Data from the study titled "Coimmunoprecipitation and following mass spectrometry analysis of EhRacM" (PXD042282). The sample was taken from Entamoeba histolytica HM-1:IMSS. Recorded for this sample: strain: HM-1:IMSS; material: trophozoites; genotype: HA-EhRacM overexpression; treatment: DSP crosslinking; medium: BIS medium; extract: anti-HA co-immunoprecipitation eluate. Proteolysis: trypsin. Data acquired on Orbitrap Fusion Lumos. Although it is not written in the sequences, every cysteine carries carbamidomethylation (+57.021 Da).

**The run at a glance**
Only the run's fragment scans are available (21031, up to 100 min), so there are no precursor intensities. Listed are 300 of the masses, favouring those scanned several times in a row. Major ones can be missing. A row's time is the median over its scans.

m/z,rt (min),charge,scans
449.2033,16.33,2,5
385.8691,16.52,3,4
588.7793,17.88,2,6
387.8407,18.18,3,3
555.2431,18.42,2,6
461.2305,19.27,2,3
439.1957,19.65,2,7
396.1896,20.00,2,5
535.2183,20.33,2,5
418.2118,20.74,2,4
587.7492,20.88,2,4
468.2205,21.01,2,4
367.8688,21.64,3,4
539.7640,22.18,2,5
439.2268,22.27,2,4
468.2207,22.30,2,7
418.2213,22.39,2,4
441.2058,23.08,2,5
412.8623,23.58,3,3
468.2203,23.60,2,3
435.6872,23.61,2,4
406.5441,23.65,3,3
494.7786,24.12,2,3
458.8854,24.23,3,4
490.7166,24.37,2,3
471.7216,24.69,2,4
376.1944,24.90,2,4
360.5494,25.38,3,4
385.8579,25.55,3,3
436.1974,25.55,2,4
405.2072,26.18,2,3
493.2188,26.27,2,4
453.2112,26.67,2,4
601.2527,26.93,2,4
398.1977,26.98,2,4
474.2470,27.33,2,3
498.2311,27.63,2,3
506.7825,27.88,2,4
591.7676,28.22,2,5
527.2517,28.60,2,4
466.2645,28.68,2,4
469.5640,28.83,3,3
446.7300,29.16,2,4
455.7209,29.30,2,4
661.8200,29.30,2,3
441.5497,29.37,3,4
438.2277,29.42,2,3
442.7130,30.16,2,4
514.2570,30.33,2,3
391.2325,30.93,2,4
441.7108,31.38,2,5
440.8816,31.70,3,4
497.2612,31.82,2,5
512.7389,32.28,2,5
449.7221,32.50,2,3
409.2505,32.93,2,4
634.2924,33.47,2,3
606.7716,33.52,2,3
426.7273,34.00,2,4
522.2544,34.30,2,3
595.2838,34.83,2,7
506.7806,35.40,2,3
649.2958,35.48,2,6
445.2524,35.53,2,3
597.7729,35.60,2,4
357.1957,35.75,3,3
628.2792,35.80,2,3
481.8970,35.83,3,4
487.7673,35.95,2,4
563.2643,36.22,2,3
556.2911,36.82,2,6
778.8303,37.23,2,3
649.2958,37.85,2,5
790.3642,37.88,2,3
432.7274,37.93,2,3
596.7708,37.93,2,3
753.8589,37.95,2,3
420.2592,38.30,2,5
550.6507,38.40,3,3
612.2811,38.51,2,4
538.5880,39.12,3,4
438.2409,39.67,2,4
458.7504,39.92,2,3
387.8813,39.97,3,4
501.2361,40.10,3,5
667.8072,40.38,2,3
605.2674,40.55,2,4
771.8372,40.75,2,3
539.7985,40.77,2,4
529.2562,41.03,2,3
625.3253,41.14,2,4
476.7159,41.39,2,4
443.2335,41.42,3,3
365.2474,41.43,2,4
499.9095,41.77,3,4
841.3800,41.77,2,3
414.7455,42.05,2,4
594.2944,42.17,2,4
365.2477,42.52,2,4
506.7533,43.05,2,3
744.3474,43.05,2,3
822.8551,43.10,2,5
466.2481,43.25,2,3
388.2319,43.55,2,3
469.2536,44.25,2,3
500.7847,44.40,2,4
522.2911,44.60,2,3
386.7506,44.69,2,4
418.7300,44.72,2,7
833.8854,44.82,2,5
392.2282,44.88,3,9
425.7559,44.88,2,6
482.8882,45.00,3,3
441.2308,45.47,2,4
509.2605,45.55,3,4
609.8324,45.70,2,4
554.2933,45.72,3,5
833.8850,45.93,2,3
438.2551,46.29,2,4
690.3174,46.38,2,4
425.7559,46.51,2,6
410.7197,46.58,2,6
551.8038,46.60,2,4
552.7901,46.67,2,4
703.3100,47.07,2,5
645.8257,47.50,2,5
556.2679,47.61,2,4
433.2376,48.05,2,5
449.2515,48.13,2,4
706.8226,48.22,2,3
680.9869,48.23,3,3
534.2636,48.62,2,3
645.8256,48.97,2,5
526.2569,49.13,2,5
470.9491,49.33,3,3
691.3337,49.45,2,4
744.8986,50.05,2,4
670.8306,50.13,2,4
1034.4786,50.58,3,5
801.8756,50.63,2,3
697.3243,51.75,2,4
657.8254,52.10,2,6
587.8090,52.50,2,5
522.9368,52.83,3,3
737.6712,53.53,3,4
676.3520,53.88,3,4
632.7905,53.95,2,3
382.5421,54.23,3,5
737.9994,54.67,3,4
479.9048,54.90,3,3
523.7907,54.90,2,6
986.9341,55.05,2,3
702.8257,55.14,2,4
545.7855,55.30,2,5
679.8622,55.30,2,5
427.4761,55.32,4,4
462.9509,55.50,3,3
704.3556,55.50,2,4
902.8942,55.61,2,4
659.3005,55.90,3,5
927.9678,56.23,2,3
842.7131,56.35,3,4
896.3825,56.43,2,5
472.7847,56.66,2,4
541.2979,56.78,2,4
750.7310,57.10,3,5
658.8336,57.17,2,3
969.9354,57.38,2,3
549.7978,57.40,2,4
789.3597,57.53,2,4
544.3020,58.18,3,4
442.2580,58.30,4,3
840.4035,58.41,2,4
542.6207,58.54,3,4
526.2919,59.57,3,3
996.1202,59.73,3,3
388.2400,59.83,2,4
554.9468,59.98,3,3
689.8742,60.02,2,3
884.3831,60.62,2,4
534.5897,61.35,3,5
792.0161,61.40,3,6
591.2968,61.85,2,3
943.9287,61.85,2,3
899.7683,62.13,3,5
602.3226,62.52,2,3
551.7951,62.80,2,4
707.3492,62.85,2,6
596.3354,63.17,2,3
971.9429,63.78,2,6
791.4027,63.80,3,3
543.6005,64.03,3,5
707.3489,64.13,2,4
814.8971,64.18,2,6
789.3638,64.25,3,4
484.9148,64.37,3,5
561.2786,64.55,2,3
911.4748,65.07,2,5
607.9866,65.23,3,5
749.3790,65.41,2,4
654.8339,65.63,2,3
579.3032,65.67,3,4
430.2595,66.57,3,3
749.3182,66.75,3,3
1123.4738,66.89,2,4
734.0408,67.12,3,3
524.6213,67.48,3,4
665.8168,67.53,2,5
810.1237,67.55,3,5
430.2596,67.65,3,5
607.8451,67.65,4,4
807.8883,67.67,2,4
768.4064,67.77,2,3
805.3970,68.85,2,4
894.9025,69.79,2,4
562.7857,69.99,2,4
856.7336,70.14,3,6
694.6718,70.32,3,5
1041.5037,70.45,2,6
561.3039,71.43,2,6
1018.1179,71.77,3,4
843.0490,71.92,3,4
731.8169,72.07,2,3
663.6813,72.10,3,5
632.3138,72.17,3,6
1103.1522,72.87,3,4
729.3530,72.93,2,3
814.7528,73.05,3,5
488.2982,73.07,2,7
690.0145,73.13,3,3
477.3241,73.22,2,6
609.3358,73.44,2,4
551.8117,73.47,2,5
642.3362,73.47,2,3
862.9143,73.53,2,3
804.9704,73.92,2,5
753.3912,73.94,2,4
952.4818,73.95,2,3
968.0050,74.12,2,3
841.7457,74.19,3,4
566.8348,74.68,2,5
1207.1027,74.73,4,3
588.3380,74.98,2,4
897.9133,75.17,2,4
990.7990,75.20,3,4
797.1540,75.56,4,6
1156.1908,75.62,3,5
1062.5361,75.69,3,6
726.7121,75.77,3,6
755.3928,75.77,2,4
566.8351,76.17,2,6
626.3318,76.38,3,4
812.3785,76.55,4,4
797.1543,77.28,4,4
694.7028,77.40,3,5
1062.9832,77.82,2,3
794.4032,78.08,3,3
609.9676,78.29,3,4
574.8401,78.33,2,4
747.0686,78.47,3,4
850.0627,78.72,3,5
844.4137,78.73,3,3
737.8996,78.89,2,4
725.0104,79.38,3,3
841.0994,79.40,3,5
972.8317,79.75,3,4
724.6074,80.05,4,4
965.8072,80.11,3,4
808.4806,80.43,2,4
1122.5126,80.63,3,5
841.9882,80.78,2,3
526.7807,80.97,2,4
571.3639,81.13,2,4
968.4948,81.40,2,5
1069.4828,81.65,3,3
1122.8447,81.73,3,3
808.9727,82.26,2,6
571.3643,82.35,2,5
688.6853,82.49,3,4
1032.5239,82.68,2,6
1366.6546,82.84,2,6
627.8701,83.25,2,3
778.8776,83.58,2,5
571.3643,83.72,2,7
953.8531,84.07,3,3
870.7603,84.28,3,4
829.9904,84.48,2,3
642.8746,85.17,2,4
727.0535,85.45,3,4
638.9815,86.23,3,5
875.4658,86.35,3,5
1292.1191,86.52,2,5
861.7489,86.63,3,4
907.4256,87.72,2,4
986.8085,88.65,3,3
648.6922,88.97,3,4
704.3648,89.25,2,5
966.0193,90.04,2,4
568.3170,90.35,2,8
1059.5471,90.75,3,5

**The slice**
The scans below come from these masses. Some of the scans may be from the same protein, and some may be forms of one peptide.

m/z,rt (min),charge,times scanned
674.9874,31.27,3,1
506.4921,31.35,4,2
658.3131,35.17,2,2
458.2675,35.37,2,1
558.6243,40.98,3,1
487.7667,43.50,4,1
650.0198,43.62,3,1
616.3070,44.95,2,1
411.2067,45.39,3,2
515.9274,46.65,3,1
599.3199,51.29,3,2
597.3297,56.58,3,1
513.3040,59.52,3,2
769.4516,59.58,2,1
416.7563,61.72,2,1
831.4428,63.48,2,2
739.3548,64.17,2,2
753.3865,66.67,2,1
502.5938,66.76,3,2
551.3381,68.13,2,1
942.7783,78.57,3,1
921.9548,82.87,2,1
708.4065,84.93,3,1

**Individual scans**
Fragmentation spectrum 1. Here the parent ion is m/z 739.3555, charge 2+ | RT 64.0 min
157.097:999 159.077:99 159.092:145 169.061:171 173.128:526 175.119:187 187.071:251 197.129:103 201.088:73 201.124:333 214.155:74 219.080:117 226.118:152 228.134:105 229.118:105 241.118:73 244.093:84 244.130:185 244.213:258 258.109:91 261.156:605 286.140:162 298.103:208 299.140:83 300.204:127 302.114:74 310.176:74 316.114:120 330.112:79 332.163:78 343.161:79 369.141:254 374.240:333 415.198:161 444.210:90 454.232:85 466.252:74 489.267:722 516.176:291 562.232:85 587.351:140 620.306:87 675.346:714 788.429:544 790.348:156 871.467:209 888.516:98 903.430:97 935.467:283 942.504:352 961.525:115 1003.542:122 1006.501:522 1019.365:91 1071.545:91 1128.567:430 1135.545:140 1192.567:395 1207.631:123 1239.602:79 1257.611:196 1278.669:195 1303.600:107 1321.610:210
Top candidate: GVEGEAM[Oxidation]LWDLNK
How sure: near certain, 99%
Protein: cysteine desulfurase (EHI_136380, A0A8U0WPM8)
Fragment annotation:
157.097	b2
159.077	EG-CO internal
159.092	imm. W
169.061	EG-H2O internal
187.071	EG internal
201.088	EA internal
219.080	AM[Oxidation] internal
228.134	LN internal
229.118	VE internal
244.130	y2-NH3
258.109	GEA internal
261.156	y2
286.140	b3
298.103	EGE-H2O internal
302.114	WD internal
316.114	EGE internal
332.163	AM[Oxidation]L internal
343.161	b4
374.240	y3
415.198	LWD internal
489.267	y4
562.232	M[Oxidation]LWD internal
675.346	y5
788.429	y6
871.467	y7-CH4SO
935.467	y7
942.504	y8-CH4SO
1006.501	y8
1071.545	y9-CH4SO
1128.567	y10-CH4SO
1135.545	y9
1192.567	y10
1257.611	y11-CH4SO
1303.600	y11-H2O
1321.610	y11
Probably mixed in: TVAGFDSTIAQLQK [z=2] - b2 201.124, y5 587.351, y8 888.516, y9 1003.542, y11 1207.631, y12 1278.669

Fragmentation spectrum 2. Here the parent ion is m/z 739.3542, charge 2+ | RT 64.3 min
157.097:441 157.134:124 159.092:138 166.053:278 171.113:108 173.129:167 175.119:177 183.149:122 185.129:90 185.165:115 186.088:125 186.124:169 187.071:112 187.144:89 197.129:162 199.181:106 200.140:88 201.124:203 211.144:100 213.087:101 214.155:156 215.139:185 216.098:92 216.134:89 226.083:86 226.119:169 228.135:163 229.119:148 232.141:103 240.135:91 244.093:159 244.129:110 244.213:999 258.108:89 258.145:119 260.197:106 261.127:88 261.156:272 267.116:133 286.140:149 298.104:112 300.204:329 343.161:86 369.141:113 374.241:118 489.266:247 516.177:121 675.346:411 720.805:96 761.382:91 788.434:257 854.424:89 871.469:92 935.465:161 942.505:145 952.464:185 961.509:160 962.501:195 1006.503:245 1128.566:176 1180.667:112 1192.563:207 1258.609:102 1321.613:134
The same precursor as scan 1 and at about the same time. Recurring here: that scan's y3, y4, y5, y6, y7, y8, y10 and y11.
Top candidate: GVEGEAM[Oxidation]LWDLNK
How sure: near certain, 99%
Protein: cysteine desulfurase (EHI_136380, A0A8U0WPM8)
Fragment annotation:
157.097	b2
159.092	imm. W
244.129	y2-NH3
258.108	GEA internal
258.145	a3
261.156	y2
286.140	b3
343.161	b4
374.241	y3
489.266	y4
675.346	y5
788.434	y6
871.469	y7-CH4SO
935.465	y7
942.505	y8-CH4SO
1006.503	y8
1128.566	y10-CH4SO
1192.563	y10
1321.613	y11

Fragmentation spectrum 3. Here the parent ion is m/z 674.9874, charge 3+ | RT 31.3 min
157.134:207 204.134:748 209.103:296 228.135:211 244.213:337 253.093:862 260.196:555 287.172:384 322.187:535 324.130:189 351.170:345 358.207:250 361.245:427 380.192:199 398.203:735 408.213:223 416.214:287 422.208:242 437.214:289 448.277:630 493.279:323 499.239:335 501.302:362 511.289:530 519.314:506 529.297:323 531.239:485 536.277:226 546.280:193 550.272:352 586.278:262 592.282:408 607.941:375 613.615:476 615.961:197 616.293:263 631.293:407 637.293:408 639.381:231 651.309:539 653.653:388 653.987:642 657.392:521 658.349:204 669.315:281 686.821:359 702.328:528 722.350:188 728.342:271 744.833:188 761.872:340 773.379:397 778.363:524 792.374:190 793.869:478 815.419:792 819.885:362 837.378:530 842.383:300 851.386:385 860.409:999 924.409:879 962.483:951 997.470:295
Top candidate: IAHDHGALFHSDATQAM[Oxidation]GK
How sure: near certain, 99%
Protein: cysteine desulfurase (EHI_136380, A0A8U0WPM8)
Fragment annotation:
157.134	a2
204.134	y2
209.103	AH internal
253.093	HD internal
287.172	y3-CH4SO
322.187	b3
324.130	AHD internal
351.170	y3
358.207	y4-CH4SO
408.213	b8²⁺
422.208	y4
437.214	b4
499.239	y10-CH4SO²⁺
531.239	y10²⁺
550.272	y5
613.615	y17³⁺
631.293	b6
637.293	y18³⁺
651.309	y6
653.653	parent-CH4SO³⁺
653.987	parent-CH4SO³⁺+i
658.349	y7-CH4SO
669.315	parent-NH3³⁺
686.821	b13²⁺
702.328	b7
722.350	y7
728.342	b14-H2O²⁺
761.872	y15-CH4SO²⁺
773.379	y8-CH4SO
792.374	b15-H2O²⁺
793.869	y15²⁺
815.419	b8
837.378	y8
842.383	y16-H2O²⁺
851.386	y16²⁺
860.409	y9-CH4SO
924.409	y9
962.483	b9
997.470	y10-CH4SO

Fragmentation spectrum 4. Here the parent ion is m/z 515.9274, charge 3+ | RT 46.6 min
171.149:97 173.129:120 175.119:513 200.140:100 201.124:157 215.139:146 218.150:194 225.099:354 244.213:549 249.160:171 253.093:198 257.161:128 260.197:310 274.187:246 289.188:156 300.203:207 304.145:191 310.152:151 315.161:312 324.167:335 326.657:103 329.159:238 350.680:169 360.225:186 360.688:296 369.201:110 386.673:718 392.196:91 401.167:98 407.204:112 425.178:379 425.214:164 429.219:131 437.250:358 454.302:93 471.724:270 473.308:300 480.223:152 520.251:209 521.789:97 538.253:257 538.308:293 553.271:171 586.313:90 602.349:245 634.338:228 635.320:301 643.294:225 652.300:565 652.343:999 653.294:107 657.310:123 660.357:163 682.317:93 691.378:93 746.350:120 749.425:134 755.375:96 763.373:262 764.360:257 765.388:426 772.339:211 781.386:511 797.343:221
Top candidate: ATHDINIENTYVR
How sure: near certain, 99%
Protein: cysteine desulfurase (EHI_136380, A0A8U0WPM8)
Fragment annotation:
175.119	y1
253.093	HD internal
257.161	y2-NH3
274.187	y2
310.152	b3
326.657	b6²⁺
425.178	b4
437.250	y3
480.223	HDIN internal
520.251	b5-H2O
634.338	y5-H2O
635.320	y5-NH3
652.300	b6
652.343	y5
763.373	y6-H2O
764.360	y6-NH3
765.388	b7
781.386	y6
Probably mixed in: SHVTQEDFELAAAK [z=3] - y2 218.150, b2 225.099, y3 289.188, b3 324.167, y4 360.225, b4 425.214, y5 473.308, b5 553.271, y6 602.349, b6 682.317, y7 749.425, b7 797.343

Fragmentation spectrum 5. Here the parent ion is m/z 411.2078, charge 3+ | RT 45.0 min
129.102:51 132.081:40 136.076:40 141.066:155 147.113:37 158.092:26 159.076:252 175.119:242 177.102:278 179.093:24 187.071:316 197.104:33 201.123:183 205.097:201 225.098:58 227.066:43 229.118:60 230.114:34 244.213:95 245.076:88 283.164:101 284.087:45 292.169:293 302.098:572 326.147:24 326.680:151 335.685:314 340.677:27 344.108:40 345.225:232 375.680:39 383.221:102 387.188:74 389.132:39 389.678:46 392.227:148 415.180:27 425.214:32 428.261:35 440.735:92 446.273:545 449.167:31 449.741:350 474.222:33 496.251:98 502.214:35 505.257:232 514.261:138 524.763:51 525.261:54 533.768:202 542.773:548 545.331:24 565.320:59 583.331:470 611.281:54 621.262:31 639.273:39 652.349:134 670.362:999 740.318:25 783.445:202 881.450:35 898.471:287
Top candidate: FGEDLSHTGIR
How sure: near certain, 99%
Protein: cysteine desulfurase (EHI_136380, A0A8U0WPM8)
Fragment annotation:
141.066	TG-H2O internal
158.092	y1-NH3
159.076	TG internal
175.119	y1
177.102	a2
187.071	GE internal
197.104	SH-CO internal
201.123	LS internal
205.097	b2
225.098	SH internal
227.066	ED-H2O internal
229.118	DL internal
245.076	ED internal
283.164	y5-H2O²⁺
284.087	GED-H2O internal
292.169	y5²⁺
302.098	GED internal
326.147	SHT internal
326.680	y6-H2O²⁺
335.685	y6²⁺
345.225	y3
383.221	y7-H2O²⁺
392.227	y7²⁺
415.180	GEDL internal
428.261	y4-H2O
440.735	y8-H2O²⁺
446.273	y4
449.167	b4
449.741	y8²⁺
505.257	y9-H2O²⁺
514.261	y9²⁺
533.768	y10-H2O²⁺
542.773	y10²⁺
565.320	y5-H2O
583.331	y5
652.349	y6-H2O
670.362	y6
783.445	y7
881.450	y8-NH3
898.471	y8

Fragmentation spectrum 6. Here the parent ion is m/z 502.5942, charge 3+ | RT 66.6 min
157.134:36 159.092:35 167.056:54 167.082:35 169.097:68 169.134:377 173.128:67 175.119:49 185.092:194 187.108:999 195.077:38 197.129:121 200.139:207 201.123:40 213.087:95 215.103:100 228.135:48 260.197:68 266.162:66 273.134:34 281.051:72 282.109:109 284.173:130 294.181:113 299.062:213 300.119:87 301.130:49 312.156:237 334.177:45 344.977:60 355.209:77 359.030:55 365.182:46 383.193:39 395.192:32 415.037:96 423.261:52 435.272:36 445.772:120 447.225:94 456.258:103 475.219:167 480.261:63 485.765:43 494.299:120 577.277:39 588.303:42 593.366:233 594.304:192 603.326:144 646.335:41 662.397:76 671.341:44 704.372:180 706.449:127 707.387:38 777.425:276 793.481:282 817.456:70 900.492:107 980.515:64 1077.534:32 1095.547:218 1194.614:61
Top candidate: DVPVDYLTFTAHK
How sure: near certain, 99%
Protein: cysteine desulfurase (EHI_136380, A0A8U0WPM8)
Fragment annotation:
187.108	a2
215.103	b2
266.162	y2-H2O
284.173	y2
312.156	b3
355.209	y3
456.258	y4
475.219	PVDY internal
588.303	PVDYL internal
603.326	y5
646.335	y11²⁺
704.372	y6
817.456	y7
980.515	y8
1077.534	y9-H2O
1095.547	y9
1194.614	y10
Probably mixed in: DPSLVAYLK [z=2] - b2 213.087, y2 260.197, b3 300.119, y3 423.261, y4 494.299, y5 593.366, y6 706.449, y7 793.481

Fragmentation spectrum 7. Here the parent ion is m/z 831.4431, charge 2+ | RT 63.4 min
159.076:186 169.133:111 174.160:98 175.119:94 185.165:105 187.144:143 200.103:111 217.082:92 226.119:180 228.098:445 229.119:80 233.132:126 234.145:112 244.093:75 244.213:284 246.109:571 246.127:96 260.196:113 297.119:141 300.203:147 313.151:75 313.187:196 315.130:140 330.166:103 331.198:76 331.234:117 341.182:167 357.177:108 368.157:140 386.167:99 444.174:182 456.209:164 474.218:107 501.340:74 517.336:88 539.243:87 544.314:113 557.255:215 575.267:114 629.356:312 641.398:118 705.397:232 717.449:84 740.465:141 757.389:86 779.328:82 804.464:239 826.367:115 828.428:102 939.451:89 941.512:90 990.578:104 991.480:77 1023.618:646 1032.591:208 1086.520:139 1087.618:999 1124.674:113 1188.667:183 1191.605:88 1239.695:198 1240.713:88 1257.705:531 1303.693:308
Top candidate: SGTIDTPSVVGM[Oxidation]AVALK
How sure: near certain, 99%
Protein: cysteine desulfurase (EHI_136380, A0A8U0WPM8)
Fragment annotation:
228.098	b3-H2O
246.109	b3
260.196	y2
330.166	TID internal
331.234	y3
341.182	b4-H2O
456.209	b5-H2O
474.218	b5
501.340	y5
544.314	y11²⁺
557.255	b6-H2O
575.267	b6
641.398	y7-CH4SO
705.397	y7
740.465	y8-CH4SO
804.464	y8
1023.618	y11-CH4SO
1087.618	y11
1124.674	y12-CH4SO
1188.667	y12
1239.695	y13-CH4SO
1303.693	y13
Probably mixed in: IQDISLLVSDSNSNR [z=2] - y1 175.119, b3 357.177, y7 779.328, y9 991.480, y11 1191.605

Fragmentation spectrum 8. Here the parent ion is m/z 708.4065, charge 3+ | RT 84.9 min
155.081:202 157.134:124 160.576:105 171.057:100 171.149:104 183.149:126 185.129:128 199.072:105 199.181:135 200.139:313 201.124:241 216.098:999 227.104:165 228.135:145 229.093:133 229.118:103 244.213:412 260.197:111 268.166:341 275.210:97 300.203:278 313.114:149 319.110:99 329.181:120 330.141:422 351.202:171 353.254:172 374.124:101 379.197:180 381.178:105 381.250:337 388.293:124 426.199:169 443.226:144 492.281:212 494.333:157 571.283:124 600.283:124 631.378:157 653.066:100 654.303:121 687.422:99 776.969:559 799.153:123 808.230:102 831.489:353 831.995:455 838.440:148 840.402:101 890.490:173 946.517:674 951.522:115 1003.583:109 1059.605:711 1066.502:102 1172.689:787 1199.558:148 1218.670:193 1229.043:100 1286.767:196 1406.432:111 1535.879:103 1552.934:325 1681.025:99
Top candidate: TNNIQPGLIIIDSINELKK
How sure: near certain, 99%
Protein: NAA35-like TPR repeats domain-containing protein (EHI_014070, C4LXP6)
Fragment annotation:
155.081	PG internal
199.072	b2-NH3
200.139	NI-CO internal
201.124	SI internal
216.098	b2
228.135	NI internal
229.093	NN internal
229.118	ID internal
268.166	PGL internal
275.210	y2
313.114	b3-NH3
330.141	b3
381.250	PGLI internal
388.293	y3
426.199	b4-NH3
443.226	b4
494.333	PGLII internal
571.283	b5
631.378	y5
776.969	y14²⁺
831.489	y7
831.995	y15-H2O²⁺
838.440	b8
946.517	y8
951.522	b9
1059.605	y9
1172.689	y10
1552.934	y14

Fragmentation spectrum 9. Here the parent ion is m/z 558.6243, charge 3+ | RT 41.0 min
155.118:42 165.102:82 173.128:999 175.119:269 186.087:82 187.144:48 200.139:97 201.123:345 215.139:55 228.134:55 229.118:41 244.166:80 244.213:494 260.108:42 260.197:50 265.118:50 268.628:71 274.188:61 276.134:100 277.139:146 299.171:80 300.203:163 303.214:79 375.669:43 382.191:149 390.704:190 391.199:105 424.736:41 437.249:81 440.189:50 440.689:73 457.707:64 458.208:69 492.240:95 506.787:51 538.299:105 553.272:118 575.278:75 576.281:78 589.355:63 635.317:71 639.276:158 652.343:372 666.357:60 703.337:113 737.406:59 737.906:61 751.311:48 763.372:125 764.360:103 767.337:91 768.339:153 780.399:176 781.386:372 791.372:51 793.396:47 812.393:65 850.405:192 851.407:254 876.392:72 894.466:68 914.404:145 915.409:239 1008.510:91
Relative to scan 4, this peptide measures about 128.09 Da heavier. Recurring here: scan 4's y1, y2, y3, y5 and y6. Shifted by that mass, divided by the ion's charge: that scan's b4 to 553.272 (b5 here), b6 to 780.399 (b7 here), b6²⁺ to 390.704 (b7²⁺ here).
Top candidate: KATHDINIENTYVR
How sure: near certain, 99%
Protein: cysteine desulfurase (EHI_136380, A0A8U0WPM8)
Fragment annotation:
175.119	y1
200.139	b2
268.628	b5-NH3²⁺
274.188	y2
277.139	b5²⁺
382.191	b7-NH3²⁺
390.704	b7²⁺
391.199	y6²⁺
437.249	y3
538.299	y4
553.272	b5
635.317	y5-NH3
652.343	y5
666.357	b6
763.372	b7-NH3
764.360	y6-NH3
780.399	b7
781.386	y6
894.466	y7
1008.510	y8
Probably mixed in: SIFQM[Oxidation]TSER [z=2] - b2 201.123, y4 492.240, y5 639.276, y6 767.337, y7 914.404

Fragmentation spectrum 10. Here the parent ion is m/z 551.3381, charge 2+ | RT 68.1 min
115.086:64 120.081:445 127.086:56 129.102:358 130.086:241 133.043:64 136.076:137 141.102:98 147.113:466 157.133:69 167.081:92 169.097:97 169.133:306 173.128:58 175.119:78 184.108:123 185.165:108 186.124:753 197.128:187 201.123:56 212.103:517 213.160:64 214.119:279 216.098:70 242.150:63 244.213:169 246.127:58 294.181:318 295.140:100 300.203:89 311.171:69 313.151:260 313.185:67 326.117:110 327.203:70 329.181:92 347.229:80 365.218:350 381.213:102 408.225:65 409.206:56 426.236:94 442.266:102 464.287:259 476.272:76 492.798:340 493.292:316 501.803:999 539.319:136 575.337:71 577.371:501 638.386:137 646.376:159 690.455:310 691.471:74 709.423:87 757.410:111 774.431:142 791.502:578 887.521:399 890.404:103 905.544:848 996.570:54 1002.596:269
Top candidate: VPNTILVAFK
How sure: near certain, 99%
Protein: cysteine desulfurase (EHI_136380, A0A8U0WPM8)
Fragment annotation:
120.081	imm. F
129.102	y1-H2O
130.086	y1-NH3
147.113	y1
169.133	a2
184.108	PN-CO internal
185.165	LV-CO internal
197.128	b2
212.103	PN internal
213.160	LV internal
216.098	NT internal
294.181	y2
295.140	PNT-H2O internal
311.171	b3
313.151	PNT internal
329.181	NTI internal
365.218	y3
426.236	PNTI internal
442.266	NTIL internal
464.287	y4
492.798	y9-H2O²⁺
493.292	y9-NH3²⁺
501.803	y9²⁺
539.319	PNTIL internal
577.371	y5
638.386	b6
690.455	y6
791.502	y7
905.544	y8
1002.596	y9
Probably mixed in: NVLQAVESLK [z=2] - b2 214.119, b3 327.203, y3 347.229, y4 476.272, y5 575.337, y6 646.376, y7 774.431, y8 887.521

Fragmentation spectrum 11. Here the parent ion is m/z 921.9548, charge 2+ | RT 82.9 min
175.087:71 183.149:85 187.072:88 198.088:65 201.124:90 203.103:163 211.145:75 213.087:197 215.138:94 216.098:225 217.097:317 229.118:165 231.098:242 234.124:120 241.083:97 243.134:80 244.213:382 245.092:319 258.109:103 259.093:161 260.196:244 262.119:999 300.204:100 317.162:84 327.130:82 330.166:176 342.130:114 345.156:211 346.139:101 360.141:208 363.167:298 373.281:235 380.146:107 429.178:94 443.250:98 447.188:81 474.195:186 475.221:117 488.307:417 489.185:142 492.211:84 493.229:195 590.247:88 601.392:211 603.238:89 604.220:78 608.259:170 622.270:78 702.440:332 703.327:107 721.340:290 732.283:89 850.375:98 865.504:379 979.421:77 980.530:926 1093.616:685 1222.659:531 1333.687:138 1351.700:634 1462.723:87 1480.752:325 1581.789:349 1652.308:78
Top candidate: FNTEEEIDYTIDIIK
How sure: near certain, 99%
Protein: cysteine desulfurase (EHI_136380, A0A8U0WPM8)
Fragment annotation:
198.088	NT-H2O internal
201.124	ID-CO internal
203.103	TE-CO internal
213.087	TE-H2O internal
215.138	TI internal
216.098	NT internal
229.118	ID internal
231.098	TE internal
234.124	a2
241.083	EE-H2O internal
243.134	EI internal
245.092	b2-NH3
259.093	EE internal
260.196	y2
262.119	b2
330.166	TID internal
342.130	TEE-H2O internal
345.156	b3-H2O
346.139	b3-NH3
360.141	TEE internal
363.167	b3
373.281	y3
380.146	DYT internal
443.250	TIDI internal
474.195	b4-H2O
488.307	y4
489.185	TEEE internal
492.211	b4
493.229	IDYT internal
601.392	y5
603.238	b5-H2O
604.220	b5-NH3
702.440	y6
732.283	b6-H2O
865.504	y7
980.530	y8
1093.616	y9
1222.659	y10
1333.687	y11-H2O
1351.700	y11
1462.723	y12-H2O
1480.752	y12
1581.789	y13

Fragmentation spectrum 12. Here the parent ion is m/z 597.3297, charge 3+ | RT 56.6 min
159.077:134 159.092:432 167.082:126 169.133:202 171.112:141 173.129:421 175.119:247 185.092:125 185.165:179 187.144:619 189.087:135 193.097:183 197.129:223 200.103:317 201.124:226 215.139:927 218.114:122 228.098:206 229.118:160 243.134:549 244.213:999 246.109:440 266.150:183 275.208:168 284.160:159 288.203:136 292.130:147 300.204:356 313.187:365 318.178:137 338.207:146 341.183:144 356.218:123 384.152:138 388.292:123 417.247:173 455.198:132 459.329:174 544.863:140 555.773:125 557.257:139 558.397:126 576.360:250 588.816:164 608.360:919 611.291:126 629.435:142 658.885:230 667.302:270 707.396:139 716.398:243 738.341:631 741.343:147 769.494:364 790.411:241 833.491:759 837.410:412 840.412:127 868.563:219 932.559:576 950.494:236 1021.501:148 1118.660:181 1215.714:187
Compared with scan 7, this peptide measures about 128.10 Da heavier. Recurring here: that scan's b3. Moved by the same mass: that scan's y2 to 388.292 (y3 here), y3 to 459.329 (y4 here), y5 to 629.435 (y6 here), y7 to 833.491 (y8 here), y8 to 932.559 (y9 here).
Top candidate: SGTIDTPSVVGM[Oxidation]AVALKK
How sure: near certain, 99%
Protein: cysteine desulfurase (EHI_136380, A0A8U0WPM8)
Fragment annotation:
218.114	a3
228.098	b3-H2O
246.109	b3
266.150	PSV-H2O internal
275.208	y2
284.160	PSV internal
341.183	b4-H2O
388.292	y3
417.247	y8²⁺
459.329	y4
557.257	b6-H2O
558.397	y5
576.360	y12-CH4SO²⁺
608.360	y12²⁺
629.435	y6
658.885	y13²⁺
707.396	y14-H2O²⁺
716.398	y14²⁺
741.343	b8-H2O
769.494	y8-CH4SO
833.491	y8
840.412	b9-H2O
868.563	y9-CH4SO
932.559	y9
1118.660	y11
1215.714	y12
Probably mixed in: EIIVASFDGNK [z=2] - b2 243.134, y3 318.178, b3 356.218, y6 667.302, y7 738.341, y8 837.410, y9 950.494

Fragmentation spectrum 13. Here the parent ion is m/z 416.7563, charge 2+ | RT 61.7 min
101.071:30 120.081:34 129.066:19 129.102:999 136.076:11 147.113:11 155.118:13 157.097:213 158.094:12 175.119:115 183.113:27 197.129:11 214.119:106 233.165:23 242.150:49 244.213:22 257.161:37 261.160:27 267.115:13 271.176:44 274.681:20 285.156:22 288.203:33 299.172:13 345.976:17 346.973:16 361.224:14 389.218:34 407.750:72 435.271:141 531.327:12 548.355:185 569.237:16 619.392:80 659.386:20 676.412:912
Top candidate: GVGALFIR
How sure: near certain, 99%
Protein: cysteine desulfurase (EHI_136380, A0A8U0WPM8)
Fragment annotation:
101.071	GA-CO internal
120.081	imm. F
129.066	GA internal
129.102	a2
157.097	b2
158.094	y1-NH3
175.119	y1
214.119	b3
233.165	LF-CO internal
242.150	GAL internal
257.161	a4
261.160	LF internal
271.176	y2-NH3
274.681	y4²⁺
285.156	b4
288.203	y2
389.218	GALF internal
407.750	parent-H2O²⁺
435.271	y3
531.327	y4-NH3
548.355	y4
619.392	y5
659.386	y6-NH3
676.412	y6

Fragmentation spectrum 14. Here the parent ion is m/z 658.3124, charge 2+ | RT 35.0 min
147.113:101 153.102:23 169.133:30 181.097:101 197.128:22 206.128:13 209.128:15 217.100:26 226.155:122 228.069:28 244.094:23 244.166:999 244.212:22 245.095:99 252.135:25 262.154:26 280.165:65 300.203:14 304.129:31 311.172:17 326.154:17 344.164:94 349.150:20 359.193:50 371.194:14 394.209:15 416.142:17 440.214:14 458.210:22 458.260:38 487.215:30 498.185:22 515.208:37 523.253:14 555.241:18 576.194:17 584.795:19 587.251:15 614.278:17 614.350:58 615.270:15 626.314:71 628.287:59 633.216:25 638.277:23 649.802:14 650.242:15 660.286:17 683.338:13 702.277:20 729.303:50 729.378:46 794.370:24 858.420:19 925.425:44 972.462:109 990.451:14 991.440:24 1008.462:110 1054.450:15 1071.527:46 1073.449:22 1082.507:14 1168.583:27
Top candidate: M[Oxidation]PVNEDGVVDPK
How sure: near certain, 99%
Protein: cysteine desulfurase (EHI_136380, A0A8U0WPM8)
Fragment annotation:
147.113	y1
169.133	PV-CO internal
181.097	b2-CH4SO
197.128	PV internal
217.100	a2
226.155	y2-H2O
244.094	NE internal
244.166	y2
245.095	b2
280.165	b3-CH4SO
311.172	PVN internal
326.154	b3-H2O
344.164	b3
359.193	y3
371.194	DGVV internal
394.209	b4-CH4SO
416.142	NEDG internal
440.214	PVNE internal
458.210	b4
458.260	y4
523.253	b5-CH4SO
555.241	PVNED internal
584.795	y11²⁺
587.251	b5
614.350	y6
626.314	parent-CH4SO²⁺
638.277	b6-CH4SO
649.802	parent-NH3²⁺
702.277	b6
729.378	y7
794.370	b8-CH4SO
858.420	y8
972.462	y9
1008.462	b10-CH4SO
1054.450	b10-H2O
1071.527	y10
1168.583	y11

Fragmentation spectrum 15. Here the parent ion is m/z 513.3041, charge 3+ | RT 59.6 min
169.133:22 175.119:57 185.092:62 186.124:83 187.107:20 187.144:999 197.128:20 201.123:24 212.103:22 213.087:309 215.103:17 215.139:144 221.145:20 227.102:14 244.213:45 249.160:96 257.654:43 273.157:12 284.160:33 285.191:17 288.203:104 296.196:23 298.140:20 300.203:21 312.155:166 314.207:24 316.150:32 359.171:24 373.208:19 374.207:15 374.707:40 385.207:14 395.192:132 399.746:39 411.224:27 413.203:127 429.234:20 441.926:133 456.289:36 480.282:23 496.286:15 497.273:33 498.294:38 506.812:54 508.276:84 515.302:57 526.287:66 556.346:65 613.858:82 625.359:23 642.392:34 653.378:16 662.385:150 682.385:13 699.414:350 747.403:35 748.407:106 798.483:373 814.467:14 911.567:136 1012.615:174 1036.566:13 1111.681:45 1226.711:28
Top candidate: TIPDVTIVGKPELR
How sure: near certain, 99%
Protein: cysteine desulfurase (EHI_136380, A0A8U0WPM8)
Fragment annotation:
175.119	y1
185.092	PD-CO internal
186.124	GK internal
187.107	DV-CO internal
187.144	a2
197.128	b2-H2O
201.123	VT internal
213.087	PD internal
215.103	DV internal
215.139	b2
227.102	PE internal
257.654	y4²⁺
285.191	VGK internal
288.203	y2
296.196	VTI-H2O internal
298.140	DVT-H2O internal
312.155	PDV internal
314.207	VTI internal
316.150	DVT internal
399.746	y7²⁺
413.203	PDVT internal
429.234	DVTI internal
441.926	y12³⁺
456.289	y8²⁺
496.286	y4-H2O
497.273	y4-NH3
498.294	y9-NH3²⁺
506.812	y9²⁺
508.276	b5-H2O
526.287	b5
556.346	y10²⁺
613.858	y11²⁺
625.359	PDVTIV internal
642.392	y5
653.378	y12-H2O²⁺
662.385	y12²⁺
699.414	y6
798.483	y7
911.567	y8
1012.615	y9
1111.681	y10
1226.711	y11

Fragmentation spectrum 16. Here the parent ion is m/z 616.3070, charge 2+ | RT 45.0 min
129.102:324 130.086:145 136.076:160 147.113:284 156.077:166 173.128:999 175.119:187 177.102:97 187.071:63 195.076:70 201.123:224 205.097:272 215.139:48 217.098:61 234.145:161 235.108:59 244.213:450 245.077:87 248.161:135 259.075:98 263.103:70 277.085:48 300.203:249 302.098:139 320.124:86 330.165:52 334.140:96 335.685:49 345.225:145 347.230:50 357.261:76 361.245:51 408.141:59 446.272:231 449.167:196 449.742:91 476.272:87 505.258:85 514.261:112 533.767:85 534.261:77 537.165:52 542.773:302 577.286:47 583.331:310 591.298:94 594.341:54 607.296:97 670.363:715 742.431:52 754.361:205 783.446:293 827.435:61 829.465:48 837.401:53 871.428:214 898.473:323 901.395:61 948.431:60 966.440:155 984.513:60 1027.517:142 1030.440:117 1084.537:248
Same neutral mass as scan 5, in a different charge state and at about the same time. The peaks in common include scan 5's y5, y6, y6²⁺, y7, y8, y8²⁺, y9²⁺ and y10²⁺.
Top candidate: FGEDLSHTGIR
How sure: near certain, 99%
Protein: cysteine desulfurase (EHI_136380, A0A8U0WPM8)
Fragment annotation:
175.119	y1
177.102	a2
187.071	GE internal
205.097	b2
245.077	ED internal
302.098	GED internal
334.140	b3
335.685	y6²⁺
345.225	y3
446.272	y4
449.167	b4
449.742	y8²⁺
505.258	y9-H2O²⁺
514.261	y9²⁺
533.767	y10-H2O²⁺
534.261	y10-NH3²⁺
542.773	y10²⁺
583.331	y5
607.296	parent-H2O²⁺
670.363	y6
783.446	y7
898.473	y8
1027.517	y9
1084.537	y10
Probably mixed in: SIEM[Oxidation]YDEISK [z=2] - y1 147.113, b2 201.123, y2 234.145, b3 330.165, y3 347.230, y4 476.272, y5 591.298, y6 754.361, y7 901.395, y8 1030.440

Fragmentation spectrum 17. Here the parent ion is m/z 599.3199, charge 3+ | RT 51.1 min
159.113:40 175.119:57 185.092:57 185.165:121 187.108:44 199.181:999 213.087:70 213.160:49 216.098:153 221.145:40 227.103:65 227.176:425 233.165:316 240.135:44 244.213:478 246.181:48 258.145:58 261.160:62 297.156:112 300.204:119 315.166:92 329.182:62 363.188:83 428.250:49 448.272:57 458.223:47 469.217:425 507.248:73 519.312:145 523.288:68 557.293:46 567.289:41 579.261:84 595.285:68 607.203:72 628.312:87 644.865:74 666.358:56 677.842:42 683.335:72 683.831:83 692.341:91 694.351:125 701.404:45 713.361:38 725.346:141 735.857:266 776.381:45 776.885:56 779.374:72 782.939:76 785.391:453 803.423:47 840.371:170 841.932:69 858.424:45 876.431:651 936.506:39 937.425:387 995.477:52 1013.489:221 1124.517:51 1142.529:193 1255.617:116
Top candidate: IIVSQIEHPSISESEK
How sure: near certain, 99%
Protein: cysteine desulfurase (EHI_136380, A0A8U0WPM8)
Fragment annotation:
159.113	VS-CO internal
185.092	PS internal
185.165	IV-CO internal
187.108	VS internal
199.181	a2
213.160	IV internal
216.098	SQ internal
227.176	b2
258.145	y2-H2O
297.156	VSQ-H2O internal
315.166	VSQ internal
329.182	SQI internal
363.188	y3
428.250	IVSQ internal
458.223	SQIE internal
507.248	y9²⁺
579.261	y5
628.312	y11²⁺
683.335	y12-H2O²⁺
683.831	y12-NH3²⁺
692.341	y6
735.857	y13²⁺
776.381	y14-H2O²⁺
776.885	y14-NH3²⁺
779.374	y7
785.391	y14²⁺
841.932	y15²⁺
858.424	y8-H2O
876.431	y8
995.477	y9-H2O
1013.489	y9
1124.517	y10-H2O
1142.529	y10
1255.617	y11

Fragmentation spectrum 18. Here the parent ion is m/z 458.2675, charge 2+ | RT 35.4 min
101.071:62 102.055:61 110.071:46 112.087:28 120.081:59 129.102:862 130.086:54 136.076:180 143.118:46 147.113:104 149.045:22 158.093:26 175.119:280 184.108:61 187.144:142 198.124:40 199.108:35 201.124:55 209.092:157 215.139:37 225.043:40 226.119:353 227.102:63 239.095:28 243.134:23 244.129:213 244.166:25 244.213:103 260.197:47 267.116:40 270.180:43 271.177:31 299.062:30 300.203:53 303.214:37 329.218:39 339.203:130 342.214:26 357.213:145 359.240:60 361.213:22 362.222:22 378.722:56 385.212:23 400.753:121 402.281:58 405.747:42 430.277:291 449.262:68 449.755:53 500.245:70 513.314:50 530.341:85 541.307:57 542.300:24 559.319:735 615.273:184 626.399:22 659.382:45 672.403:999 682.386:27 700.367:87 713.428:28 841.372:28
Top candidate: DKLEAALR
How sure: near certain, 99%
Protein: cysteine desulfurase (EHI_136380, A0A8U0WPM8)
Fragment annotation:
102.055	imm. E
112.087	imm. R-NH3
158.093	y1-NH3
175.119	y1
215.139	LE-CO internal
226.119	b2-H2O
227.102	b2-NH3
243.134	LE internal
244.129	b2
271.177	y2-NH3
329.218	a3
339.203	b3-H2O
342.214	y3-NH3
357.213	b3
359.240	y3
400.753	y7²⁺
430.277	y4
449.262	parent-H2O²⁺
449.755	parent-NH3²⁺
541.307	y5-H2O
559.319	y5
672.403	y6

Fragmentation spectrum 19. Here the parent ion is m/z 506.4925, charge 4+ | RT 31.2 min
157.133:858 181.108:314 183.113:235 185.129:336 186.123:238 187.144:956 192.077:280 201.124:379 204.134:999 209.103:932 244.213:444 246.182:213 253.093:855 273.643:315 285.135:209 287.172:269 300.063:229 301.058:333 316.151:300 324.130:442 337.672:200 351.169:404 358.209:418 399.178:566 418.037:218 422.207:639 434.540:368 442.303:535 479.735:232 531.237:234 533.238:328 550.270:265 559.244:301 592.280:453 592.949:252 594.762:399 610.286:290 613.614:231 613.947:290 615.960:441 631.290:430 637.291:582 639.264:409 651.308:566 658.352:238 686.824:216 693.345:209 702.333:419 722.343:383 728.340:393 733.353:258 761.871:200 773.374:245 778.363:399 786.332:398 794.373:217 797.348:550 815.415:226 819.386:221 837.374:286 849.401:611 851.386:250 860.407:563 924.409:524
Same neutral mass as scan 3, in a different charge state and at about the same time. Shared peaks include that scan's y6, y7, y8, y9, y10²⁺, y16²⁺, y17³⁺ and y18³⁺.
Top candidate: IAHDHGALFHSDATQAM[Oxidation]GK
How sure: near certain, 99%
Protein: cysteine desulfurase (EHI_136380, A0A8U0WPM8)
Fragment annotation:
157.133	a2
185.129	b2
186.123	y2-H2O
204.134	y2
287.172	y3-CH4SO
316.151	b6²⁺
324.130	AHD internal
351.169	y3
358.209	y4-CH4SO
422.207	y4
434.540	b12³⁺
531.237	y10²⁺
533.238	y5-NH3
550.270	y5
613.614	y17³⁺
613.947	y17³⁺+i
631.290	b6
637.291	y18³⁺
651.308	y6
658.352	y7-CH4SO
686.824	b13²⁺
702.333	b7
722.343	y7
728.340	b14-H2O²⁺
773.374	y8-CH4SO
815.415	b8
819.386	y16-CH4SO²⁺
837.374	y8
851.386	y16²⁺
860.407	y9-CH4SO
924.409	y9

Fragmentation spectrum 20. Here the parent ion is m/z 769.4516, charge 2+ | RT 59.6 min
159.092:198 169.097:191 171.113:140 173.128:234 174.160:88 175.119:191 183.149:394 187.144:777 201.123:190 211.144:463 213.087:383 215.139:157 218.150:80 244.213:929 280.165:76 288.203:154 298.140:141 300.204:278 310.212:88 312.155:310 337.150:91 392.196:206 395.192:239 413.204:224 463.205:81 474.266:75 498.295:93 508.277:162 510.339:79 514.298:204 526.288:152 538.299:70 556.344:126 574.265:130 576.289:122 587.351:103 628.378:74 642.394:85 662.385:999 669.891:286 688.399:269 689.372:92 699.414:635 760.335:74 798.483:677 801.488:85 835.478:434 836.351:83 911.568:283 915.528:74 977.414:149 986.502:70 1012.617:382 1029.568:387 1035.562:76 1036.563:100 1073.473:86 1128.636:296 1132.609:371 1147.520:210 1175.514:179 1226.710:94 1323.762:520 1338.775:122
The same neutral mass as scan 15, at another charge and at about the same time. The peaks in common include that scan's y5, y6, y7, y8, y9, y10²⁺, y11 and y12²⁺.
Top candidate: TIPDVTIVGKPELR
How sure: near certain, 99%
Protein: cysteine desulfurase (EHI_136380, A0A8U0WPM8)
Fragment annotation:
175.119	y1
187.144	a2
215.139	b2
288.203	y2
312.155	PDV internal
413.204	PDVT internal
498.295	y9-NH3²⁺
508.277	b5-H2O
514.298	y4
526.288	b5
556.344	y10²⁺
642.394	y5
662.385	y12²⁺
699.414	y6
798.483	y7
911.568	y8
1012.617	y9
1226.710	y11
1323.762	y12

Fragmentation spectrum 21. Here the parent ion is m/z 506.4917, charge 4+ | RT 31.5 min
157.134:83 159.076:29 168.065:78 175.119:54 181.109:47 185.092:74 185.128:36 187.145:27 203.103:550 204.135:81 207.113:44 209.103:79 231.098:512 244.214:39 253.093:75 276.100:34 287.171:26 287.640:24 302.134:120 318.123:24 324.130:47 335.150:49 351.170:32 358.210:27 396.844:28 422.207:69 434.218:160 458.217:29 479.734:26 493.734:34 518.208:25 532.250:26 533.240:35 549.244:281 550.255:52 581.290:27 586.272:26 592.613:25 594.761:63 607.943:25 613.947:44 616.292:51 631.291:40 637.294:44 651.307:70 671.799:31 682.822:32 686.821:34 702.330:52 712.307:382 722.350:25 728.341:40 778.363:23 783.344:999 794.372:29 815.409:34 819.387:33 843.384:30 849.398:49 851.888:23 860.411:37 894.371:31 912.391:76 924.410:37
Same neutral mass as scan 3, in a different charge state and at about the same time. The peaks in common include scan 3's b13²⁺, y2, y3, y4, y6, y7, y9 and y18³⁺.
Top candidate: IAHDHGALFHSDATQAM[Oxidation]GK
How sure: near certain, 99%
Protein: cysteine desulfurase (EHI_136380, A0A8U0WPM8)
Fragment annotation:
157.134	a2
185.128	b2
204.135	y2
287.171	y3-CH4SO
287.640	b5²⁺
351.170	y3
358.210	y4-CH4SO
422.207	y4
458.217	b13³⁺
533.240	y5-NH3
631.291	b6
637.294	y18³⁺
651.307	y6
686.821	b13²⁺
702.330	b7
722.350	y7
728.341	b14-H2O²⁺
815.409	b8
860.411	y9-CH4SO
924.410	y9
Probably mixed in: TEAYDVCR [z=2] - y1 175.119, b2 231.098, b3 302.134, y2 335.150, y3 434.218, y4 549.244, y5 712.307, y6 783.344, y7 912.391

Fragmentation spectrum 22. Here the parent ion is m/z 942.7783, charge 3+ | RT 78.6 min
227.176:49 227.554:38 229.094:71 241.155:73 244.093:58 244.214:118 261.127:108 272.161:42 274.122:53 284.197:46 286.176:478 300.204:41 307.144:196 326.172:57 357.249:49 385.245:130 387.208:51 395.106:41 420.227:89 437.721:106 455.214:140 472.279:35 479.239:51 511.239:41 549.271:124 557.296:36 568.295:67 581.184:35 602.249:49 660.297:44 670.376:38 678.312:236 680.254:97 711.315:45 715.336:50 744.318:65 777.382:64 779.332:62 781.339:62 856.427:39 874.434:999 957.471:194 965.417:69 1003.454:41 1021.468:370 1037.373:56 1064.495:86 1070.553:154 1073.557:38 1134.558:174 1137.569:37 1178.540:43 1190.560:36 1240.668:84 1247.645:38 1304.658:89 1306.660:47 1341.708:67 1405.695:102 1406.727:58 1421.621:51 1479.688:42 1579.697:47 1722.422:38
Top candidate: TALVSCM[Oxidation]WVNNETGLIM[Oxidation]PVEELCK
How sure: near certain, 99%
Protein: cysteine desulfurase (EHI_136380, A0A8U0WPM8)
Fragment annotation:
227.176	LI internal
229.094	NN internal
244.093	NE internal
261.127	IM[Oxidation] internal
272.161	TGL internal
274.122	LC internal
284.197	ALV internal
286.176	b3
307.144	y2
326.172	PVE internal
357.249	a4
385.245	b4
395.106	SCM[Oxidation] internal
420.227	y3
437.721	y7²⁺
455.214	PVEE internal
472.279	b5
479.239	y8-CH4SO²⁺
511.239	y8²⁺
549.271	y4
568.295	PVEEL internal
581.184	SCM[Oxidation]W internal
660.297	y5-H2O
678.312	y5
777.382	y6
856.427	y7-H2O
874.434	y7
957.471	y8-CH4SO
965.417	b8
1003.454	y8-H2O
1021.468	y8
1064.495	b9
1070.553	y9-CH4SO
1134.558	y9
1178.540	b10
1240.668	y11-CH4SO
1247.645	y10
1304.658	y11
1341.708	y12-CH4SO
1405.695	y12
1421.621	b12
1579.697	b14

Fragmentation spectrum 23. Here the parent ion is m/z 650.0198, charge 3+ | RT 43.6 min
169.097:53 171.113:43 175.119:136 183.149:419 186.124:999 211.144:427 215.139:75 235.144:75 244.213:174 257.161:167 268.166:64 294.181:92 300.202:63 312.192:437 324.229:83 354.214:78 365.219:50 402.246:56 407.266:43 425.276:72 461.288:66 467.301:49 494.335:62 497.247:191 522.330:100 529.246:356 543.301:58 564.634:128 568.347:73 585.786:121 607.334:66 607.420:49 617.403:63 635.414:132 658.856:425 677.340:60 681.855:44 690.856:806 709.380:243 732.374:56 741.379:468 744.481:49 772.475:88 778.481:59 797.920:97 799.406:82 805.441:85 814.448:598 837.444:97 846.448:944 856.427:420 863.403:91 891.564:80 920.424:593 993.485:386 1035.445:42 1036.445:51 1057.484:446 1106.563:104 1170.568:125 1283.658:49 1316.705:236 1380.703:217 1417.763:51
Top candidate: AGKPITPLLHGGEQM[Oxidation]GGLR
How sure: near certain, 99%
Protein: cysteine desulfurase (EHI_136380, A0A8U0WPM8)
Fragment annotation:
169.097	b4-NH3²⁺
171.113	GL internal
175.119	y1
183.149	PI-CO internal
186.124	GK internal
211.144	PI internal
215.139	IT internal
257.161	b3
294.181	PIT-H2O internal
312.192	PIT internal
324.229	PLL internal
354.214	b4
402.246	y4
425.276	ITPL internal
461.288	PLLH internal
467.301	b5
497.247	y10-CH4SO²⁺
522.330	PITPL internal
529.246	y10²⁺
564.634	y16³⁺
568.347	b6
585.786	y11²⁺
607.334	y17³⁺
635.414	PITPLL internal
658.856	y13-CH4SO²⁺
677.340	y6
681.855	y13-H2O²⁺
690.856	y13²⁺
709.380	y14-CH4SO²⁺
732.374	y14-H2O²⁺
741.379	y14²⁺
778.481	b8
797.920	y15²⁺
799.406	y8-CH4SO
814.448	y16-CH4SO²⁺
837.444	y16-H2O²⁺
846.448	y16²⁺
856.427	y9-CH4SO
863.403	y8
891.564	b9
920.424	y9
993.485	y10-CH4SO
1057.484	y10
1106.563	y11-CH4SO
1170.568	y11
1283.658	y12
1316.705	y13-CH4SO
1380.703	y13
1417.763	y14-CH4SO

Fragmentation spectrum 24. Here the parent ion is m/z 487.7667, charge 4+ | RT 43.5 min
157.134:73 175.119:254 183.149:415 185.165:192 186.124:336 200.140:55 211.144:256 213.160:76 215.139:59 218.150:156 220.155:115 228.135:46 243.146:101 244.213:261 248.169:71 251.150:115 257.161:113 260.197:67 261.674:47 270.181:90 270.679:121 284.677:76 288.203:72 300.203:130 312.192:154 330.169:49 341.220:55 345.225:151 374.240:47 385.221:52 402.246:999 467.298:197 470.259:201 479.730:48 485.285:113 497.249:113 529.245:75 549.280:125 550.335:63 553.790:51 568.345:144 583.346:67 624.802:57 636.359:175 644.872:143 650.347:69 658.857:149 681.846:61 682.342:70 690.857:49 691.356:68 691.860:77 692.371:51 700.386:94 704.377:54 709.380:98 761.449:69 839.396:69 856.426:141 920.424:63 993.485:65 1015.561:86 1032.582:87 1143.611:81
Same neutral mass as scan 23, in a different charge state and at about the same time. Shared peaks include scan 23's b3, b5, b6, y1, y4, y9, y10²⁺ and y13²⁺.
Top candidate: AGKPITPLLHGGEQM[Oxidation]GGLR
How sure: near certain, 99%
Protein: cysteine desulfurase (EHI_136380, A0A8U0WPM8)
Fragment annotation:
175.119	y1
228.135	GGL internal
257.161	b3
284.677	b6²⁺
288.203	y2
312.192	PIT internal
345.225	y3
385.221	y4-NH3
402.246	y4
467.298	b5
485.285	y5-CH4SO
497.249	y10-CH4SO²⁺
529.245	y10²⁺
549.280	y5
550.335	b6-H2O
568.345	b6
636.359	b13²⁺
658.857	y13-CH4SO²⁺
681.846	y13-H2O²⁺
682.342	y13-NH3²⁺
690.857	y13²⁺
691.356	y13²⁺+i
691.860	y13²⁺+2i
700.386	b14²⁺
761.449	b8-NH3
856.426	y9-CH4SO
920.424	y9
993.485	y10-CH4SO

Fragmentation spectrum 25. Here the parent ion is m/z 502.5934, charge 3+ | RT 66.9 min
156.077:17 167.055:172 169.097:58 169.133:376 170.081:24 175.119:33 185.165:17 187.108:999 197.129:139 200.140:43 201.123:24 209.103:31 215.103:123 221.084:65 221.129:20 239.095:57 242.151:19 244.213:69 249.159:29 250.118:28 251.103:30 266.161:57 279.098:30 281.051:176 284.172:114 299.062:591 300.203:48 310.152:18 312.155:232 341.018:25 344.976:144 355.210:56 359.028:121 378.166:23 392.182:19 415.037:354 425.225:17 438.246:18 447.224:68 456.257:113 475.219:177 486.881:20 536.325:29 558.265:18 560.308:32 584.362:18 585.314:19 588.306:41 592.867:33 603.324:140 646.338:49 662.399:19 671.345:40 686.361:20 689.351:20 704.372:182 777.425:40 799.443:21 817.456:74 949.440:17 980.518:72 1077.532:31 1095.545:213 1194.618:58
Same precursor as scan 6 and at about the same time. The peaks in common include that scan's y4, y5, y6, y7, y8, y9, y10 and y11²⁺.
Top candidate: DVPVDYLTFTAHK
How sure: near certain, 99%
Protein: cysteine desulfurase (EHI_136380, A0A8U0WPM8)
Fragment annotation:
169.133	VP-CO internal
187.108	a2
197.129	VP internal
209.103	AH internal
215.103	b2
251.103	DY-CO internal
266.161	y2-H2O
279.098	DY internal
284.172	y2
310.152	TAH internal
312.155	b3
355.210	y3
378.166	VDY internal
392.182	DYL internal
438.246	y4-H2O
456.257	y4
475.219	PVDY internal
585.314	y5-H2O
588.306	PVDYL internal
603.324	y5
646.338	y11²⁺
686.361	y6-H2O
689.351	PVDYLT internal
704.372	y6
799.443	y7-H2O
817.456	y7
980.518	y8
1077.532	y9-H2O
1095.545	y9
1194.618	y10

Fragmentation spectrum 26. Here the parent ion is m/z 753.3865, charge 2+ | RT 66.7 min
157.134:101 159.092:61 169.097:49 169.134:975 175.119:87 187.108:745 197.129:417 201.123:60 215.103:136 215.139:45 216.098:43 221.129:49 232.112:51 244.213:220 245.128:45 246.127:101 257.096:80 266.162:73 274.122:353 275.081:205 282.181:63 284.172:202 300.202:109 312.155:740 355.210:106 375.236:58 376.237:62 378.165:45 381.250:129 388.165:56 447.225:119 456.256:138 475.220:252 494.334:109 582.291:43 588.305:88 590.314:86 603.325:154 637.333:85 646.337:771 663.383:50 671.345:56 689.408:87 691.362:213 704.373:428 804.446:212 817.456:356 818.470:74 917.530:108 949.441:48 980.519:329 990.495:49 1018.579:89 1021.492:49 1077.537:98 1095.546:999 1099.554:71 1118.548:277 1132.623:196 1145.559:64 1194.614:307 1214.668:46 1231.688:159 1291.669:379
Same neutral mass as scan 25, in a different charge state and at about the same time. Recurring here: scan 25's y4, y5, y6, y7, y8, y9, y10 and y11²⁺.
Top candidate: DVPVDYLTFTAHK
How sure: near certain, 99%
Protein: cysteine desulfurase (EHI_136380, A0A8U0WPM8)
Fragment annotation:
169.134	VP-CO internal
187.108	a2
197.129	VP internal
215.103	b2
215.139	LT internal
266.162	y2-H2O
284.172	y2
312.155	b3
355.210	y3
378.165	VDY internal
456.256	y4
475.220	PVDY internal
588.305	PVDYL internal
603.325	y5
637.333	y11-H2O²⁺
646.337	y11²⁺
704.373	y6
817.456	y7
980.519	y8
1077.537	y9-H2O
1095.546	y9
1194.614	y10
1291.669	y11

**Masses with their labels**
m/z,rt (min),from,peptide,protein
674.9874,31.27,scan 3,IAHDHGALFHSDATQAM[Oxidation]GK,cysteine desulfurase (A0A8U0WPM8)
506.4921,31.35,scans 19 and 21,IAHDHGALFHSDATQAM[Oxidation]GK,cysteine desulfurase (A0A8U0WPM8)
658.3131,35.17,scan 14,M[Oxidation]PVNEDGVVDPK,cysteine desulfurase (A0A8U0WPM8)
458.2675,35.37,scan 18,DKLEAALR,cysteine desulfurase (A0A8U0WPM8)
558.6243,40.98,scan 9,KATHDINIENTYVR,cysteine desulfurase (A0A8U0WPM8)
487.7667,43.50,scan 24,AGKPITPLLHGGEQM[Oxidation]GGLR,cysteine desulfurase (A0A8U0WPM8)
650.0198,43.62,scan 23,AGKPITPLLHGGEQM[Oxidation]GGLR,cysteine desulfurase (A0A8U0WPM8)
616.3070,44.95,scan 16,FGEDLSHTGIR,cysteine desulfurase (A0A8U0WPM8)
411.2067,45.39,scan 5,FGEDLSHTGIR,cysteine desulfurase (A0A8U0WPM8)
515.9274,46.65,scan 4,ATHDINIENTYVR,cysteine desulfurase (A0A8U0WPM8)
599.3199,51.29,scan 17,IIVSQIEHPSISESEK,cysteine desulfurase (A0A8U0WPM8)
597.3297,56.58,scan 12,SGTIDTPSVVGM[Oxidation]AVALKK,cysteine desulfurase (A0A8U0WPM8)
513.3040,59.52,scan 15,TIPDVTIVGKPELR,cysteine desulfurase (A0A8U0WPM8)
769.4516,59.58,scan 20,TIPDVTIVGKPELR,cysteine desulfurase (A0A8U0WPM8)
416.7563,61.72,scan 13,GVGALFIR,cysteine desulfurase (A0A8U0WPM8)
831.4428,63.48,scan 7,SGTIDTPSVVGM[Oxidation]AVALK,cysteine desulfurase (A0A8U0WPM8)
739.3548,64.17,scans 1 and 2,GVEGEAM[Oxidation]LWDLNK,cysteine desulfurase (A0A8U0WPM8)
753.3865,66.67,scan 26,DVPVDYLTFTAHK,cysteine desulfurase (A0A8U0WPM8)
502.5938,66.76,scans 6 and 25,DVPVDYLTFTAHK,cysteine desulfurase (A0A8U0WPM8)
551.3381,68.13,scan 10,VPNTILVAFK,cysteine desulfurase (A0A8U0WPM8)
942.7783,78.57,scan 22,TALVSCM[Oxidation]WVNNETGLIM[Oxidation]PVEELCK,cysteine desulfurase (A0A8U0WPM8)
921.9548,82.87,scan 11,FNTEEEIDYTIDIIK,cysteine desulfurase (A0A8U0WPM8)
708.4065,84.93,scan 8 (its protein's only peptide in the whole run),TNNIQPGLIIIDSINELKK,NAA35-like TPR repeats domain-containing protein (C4LXP6) (rests on one peptide)

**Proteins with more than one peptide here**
- Scans 1, 2, 3, 4, 5, 6, 7, 9, 10, 11, 12, 13, 14, 15, 16, 17, 18, 19, 20, 21, 22, 23, 24, 25 and 26: 17 peptides of cysteine desulfurase (EHI_136380, A0A8U0WPM8). These scans cover residues 99-114, 126-137, 147-189, 196-208, 214-271, 275-319, 346-356 and 362-376 of its 390 residues.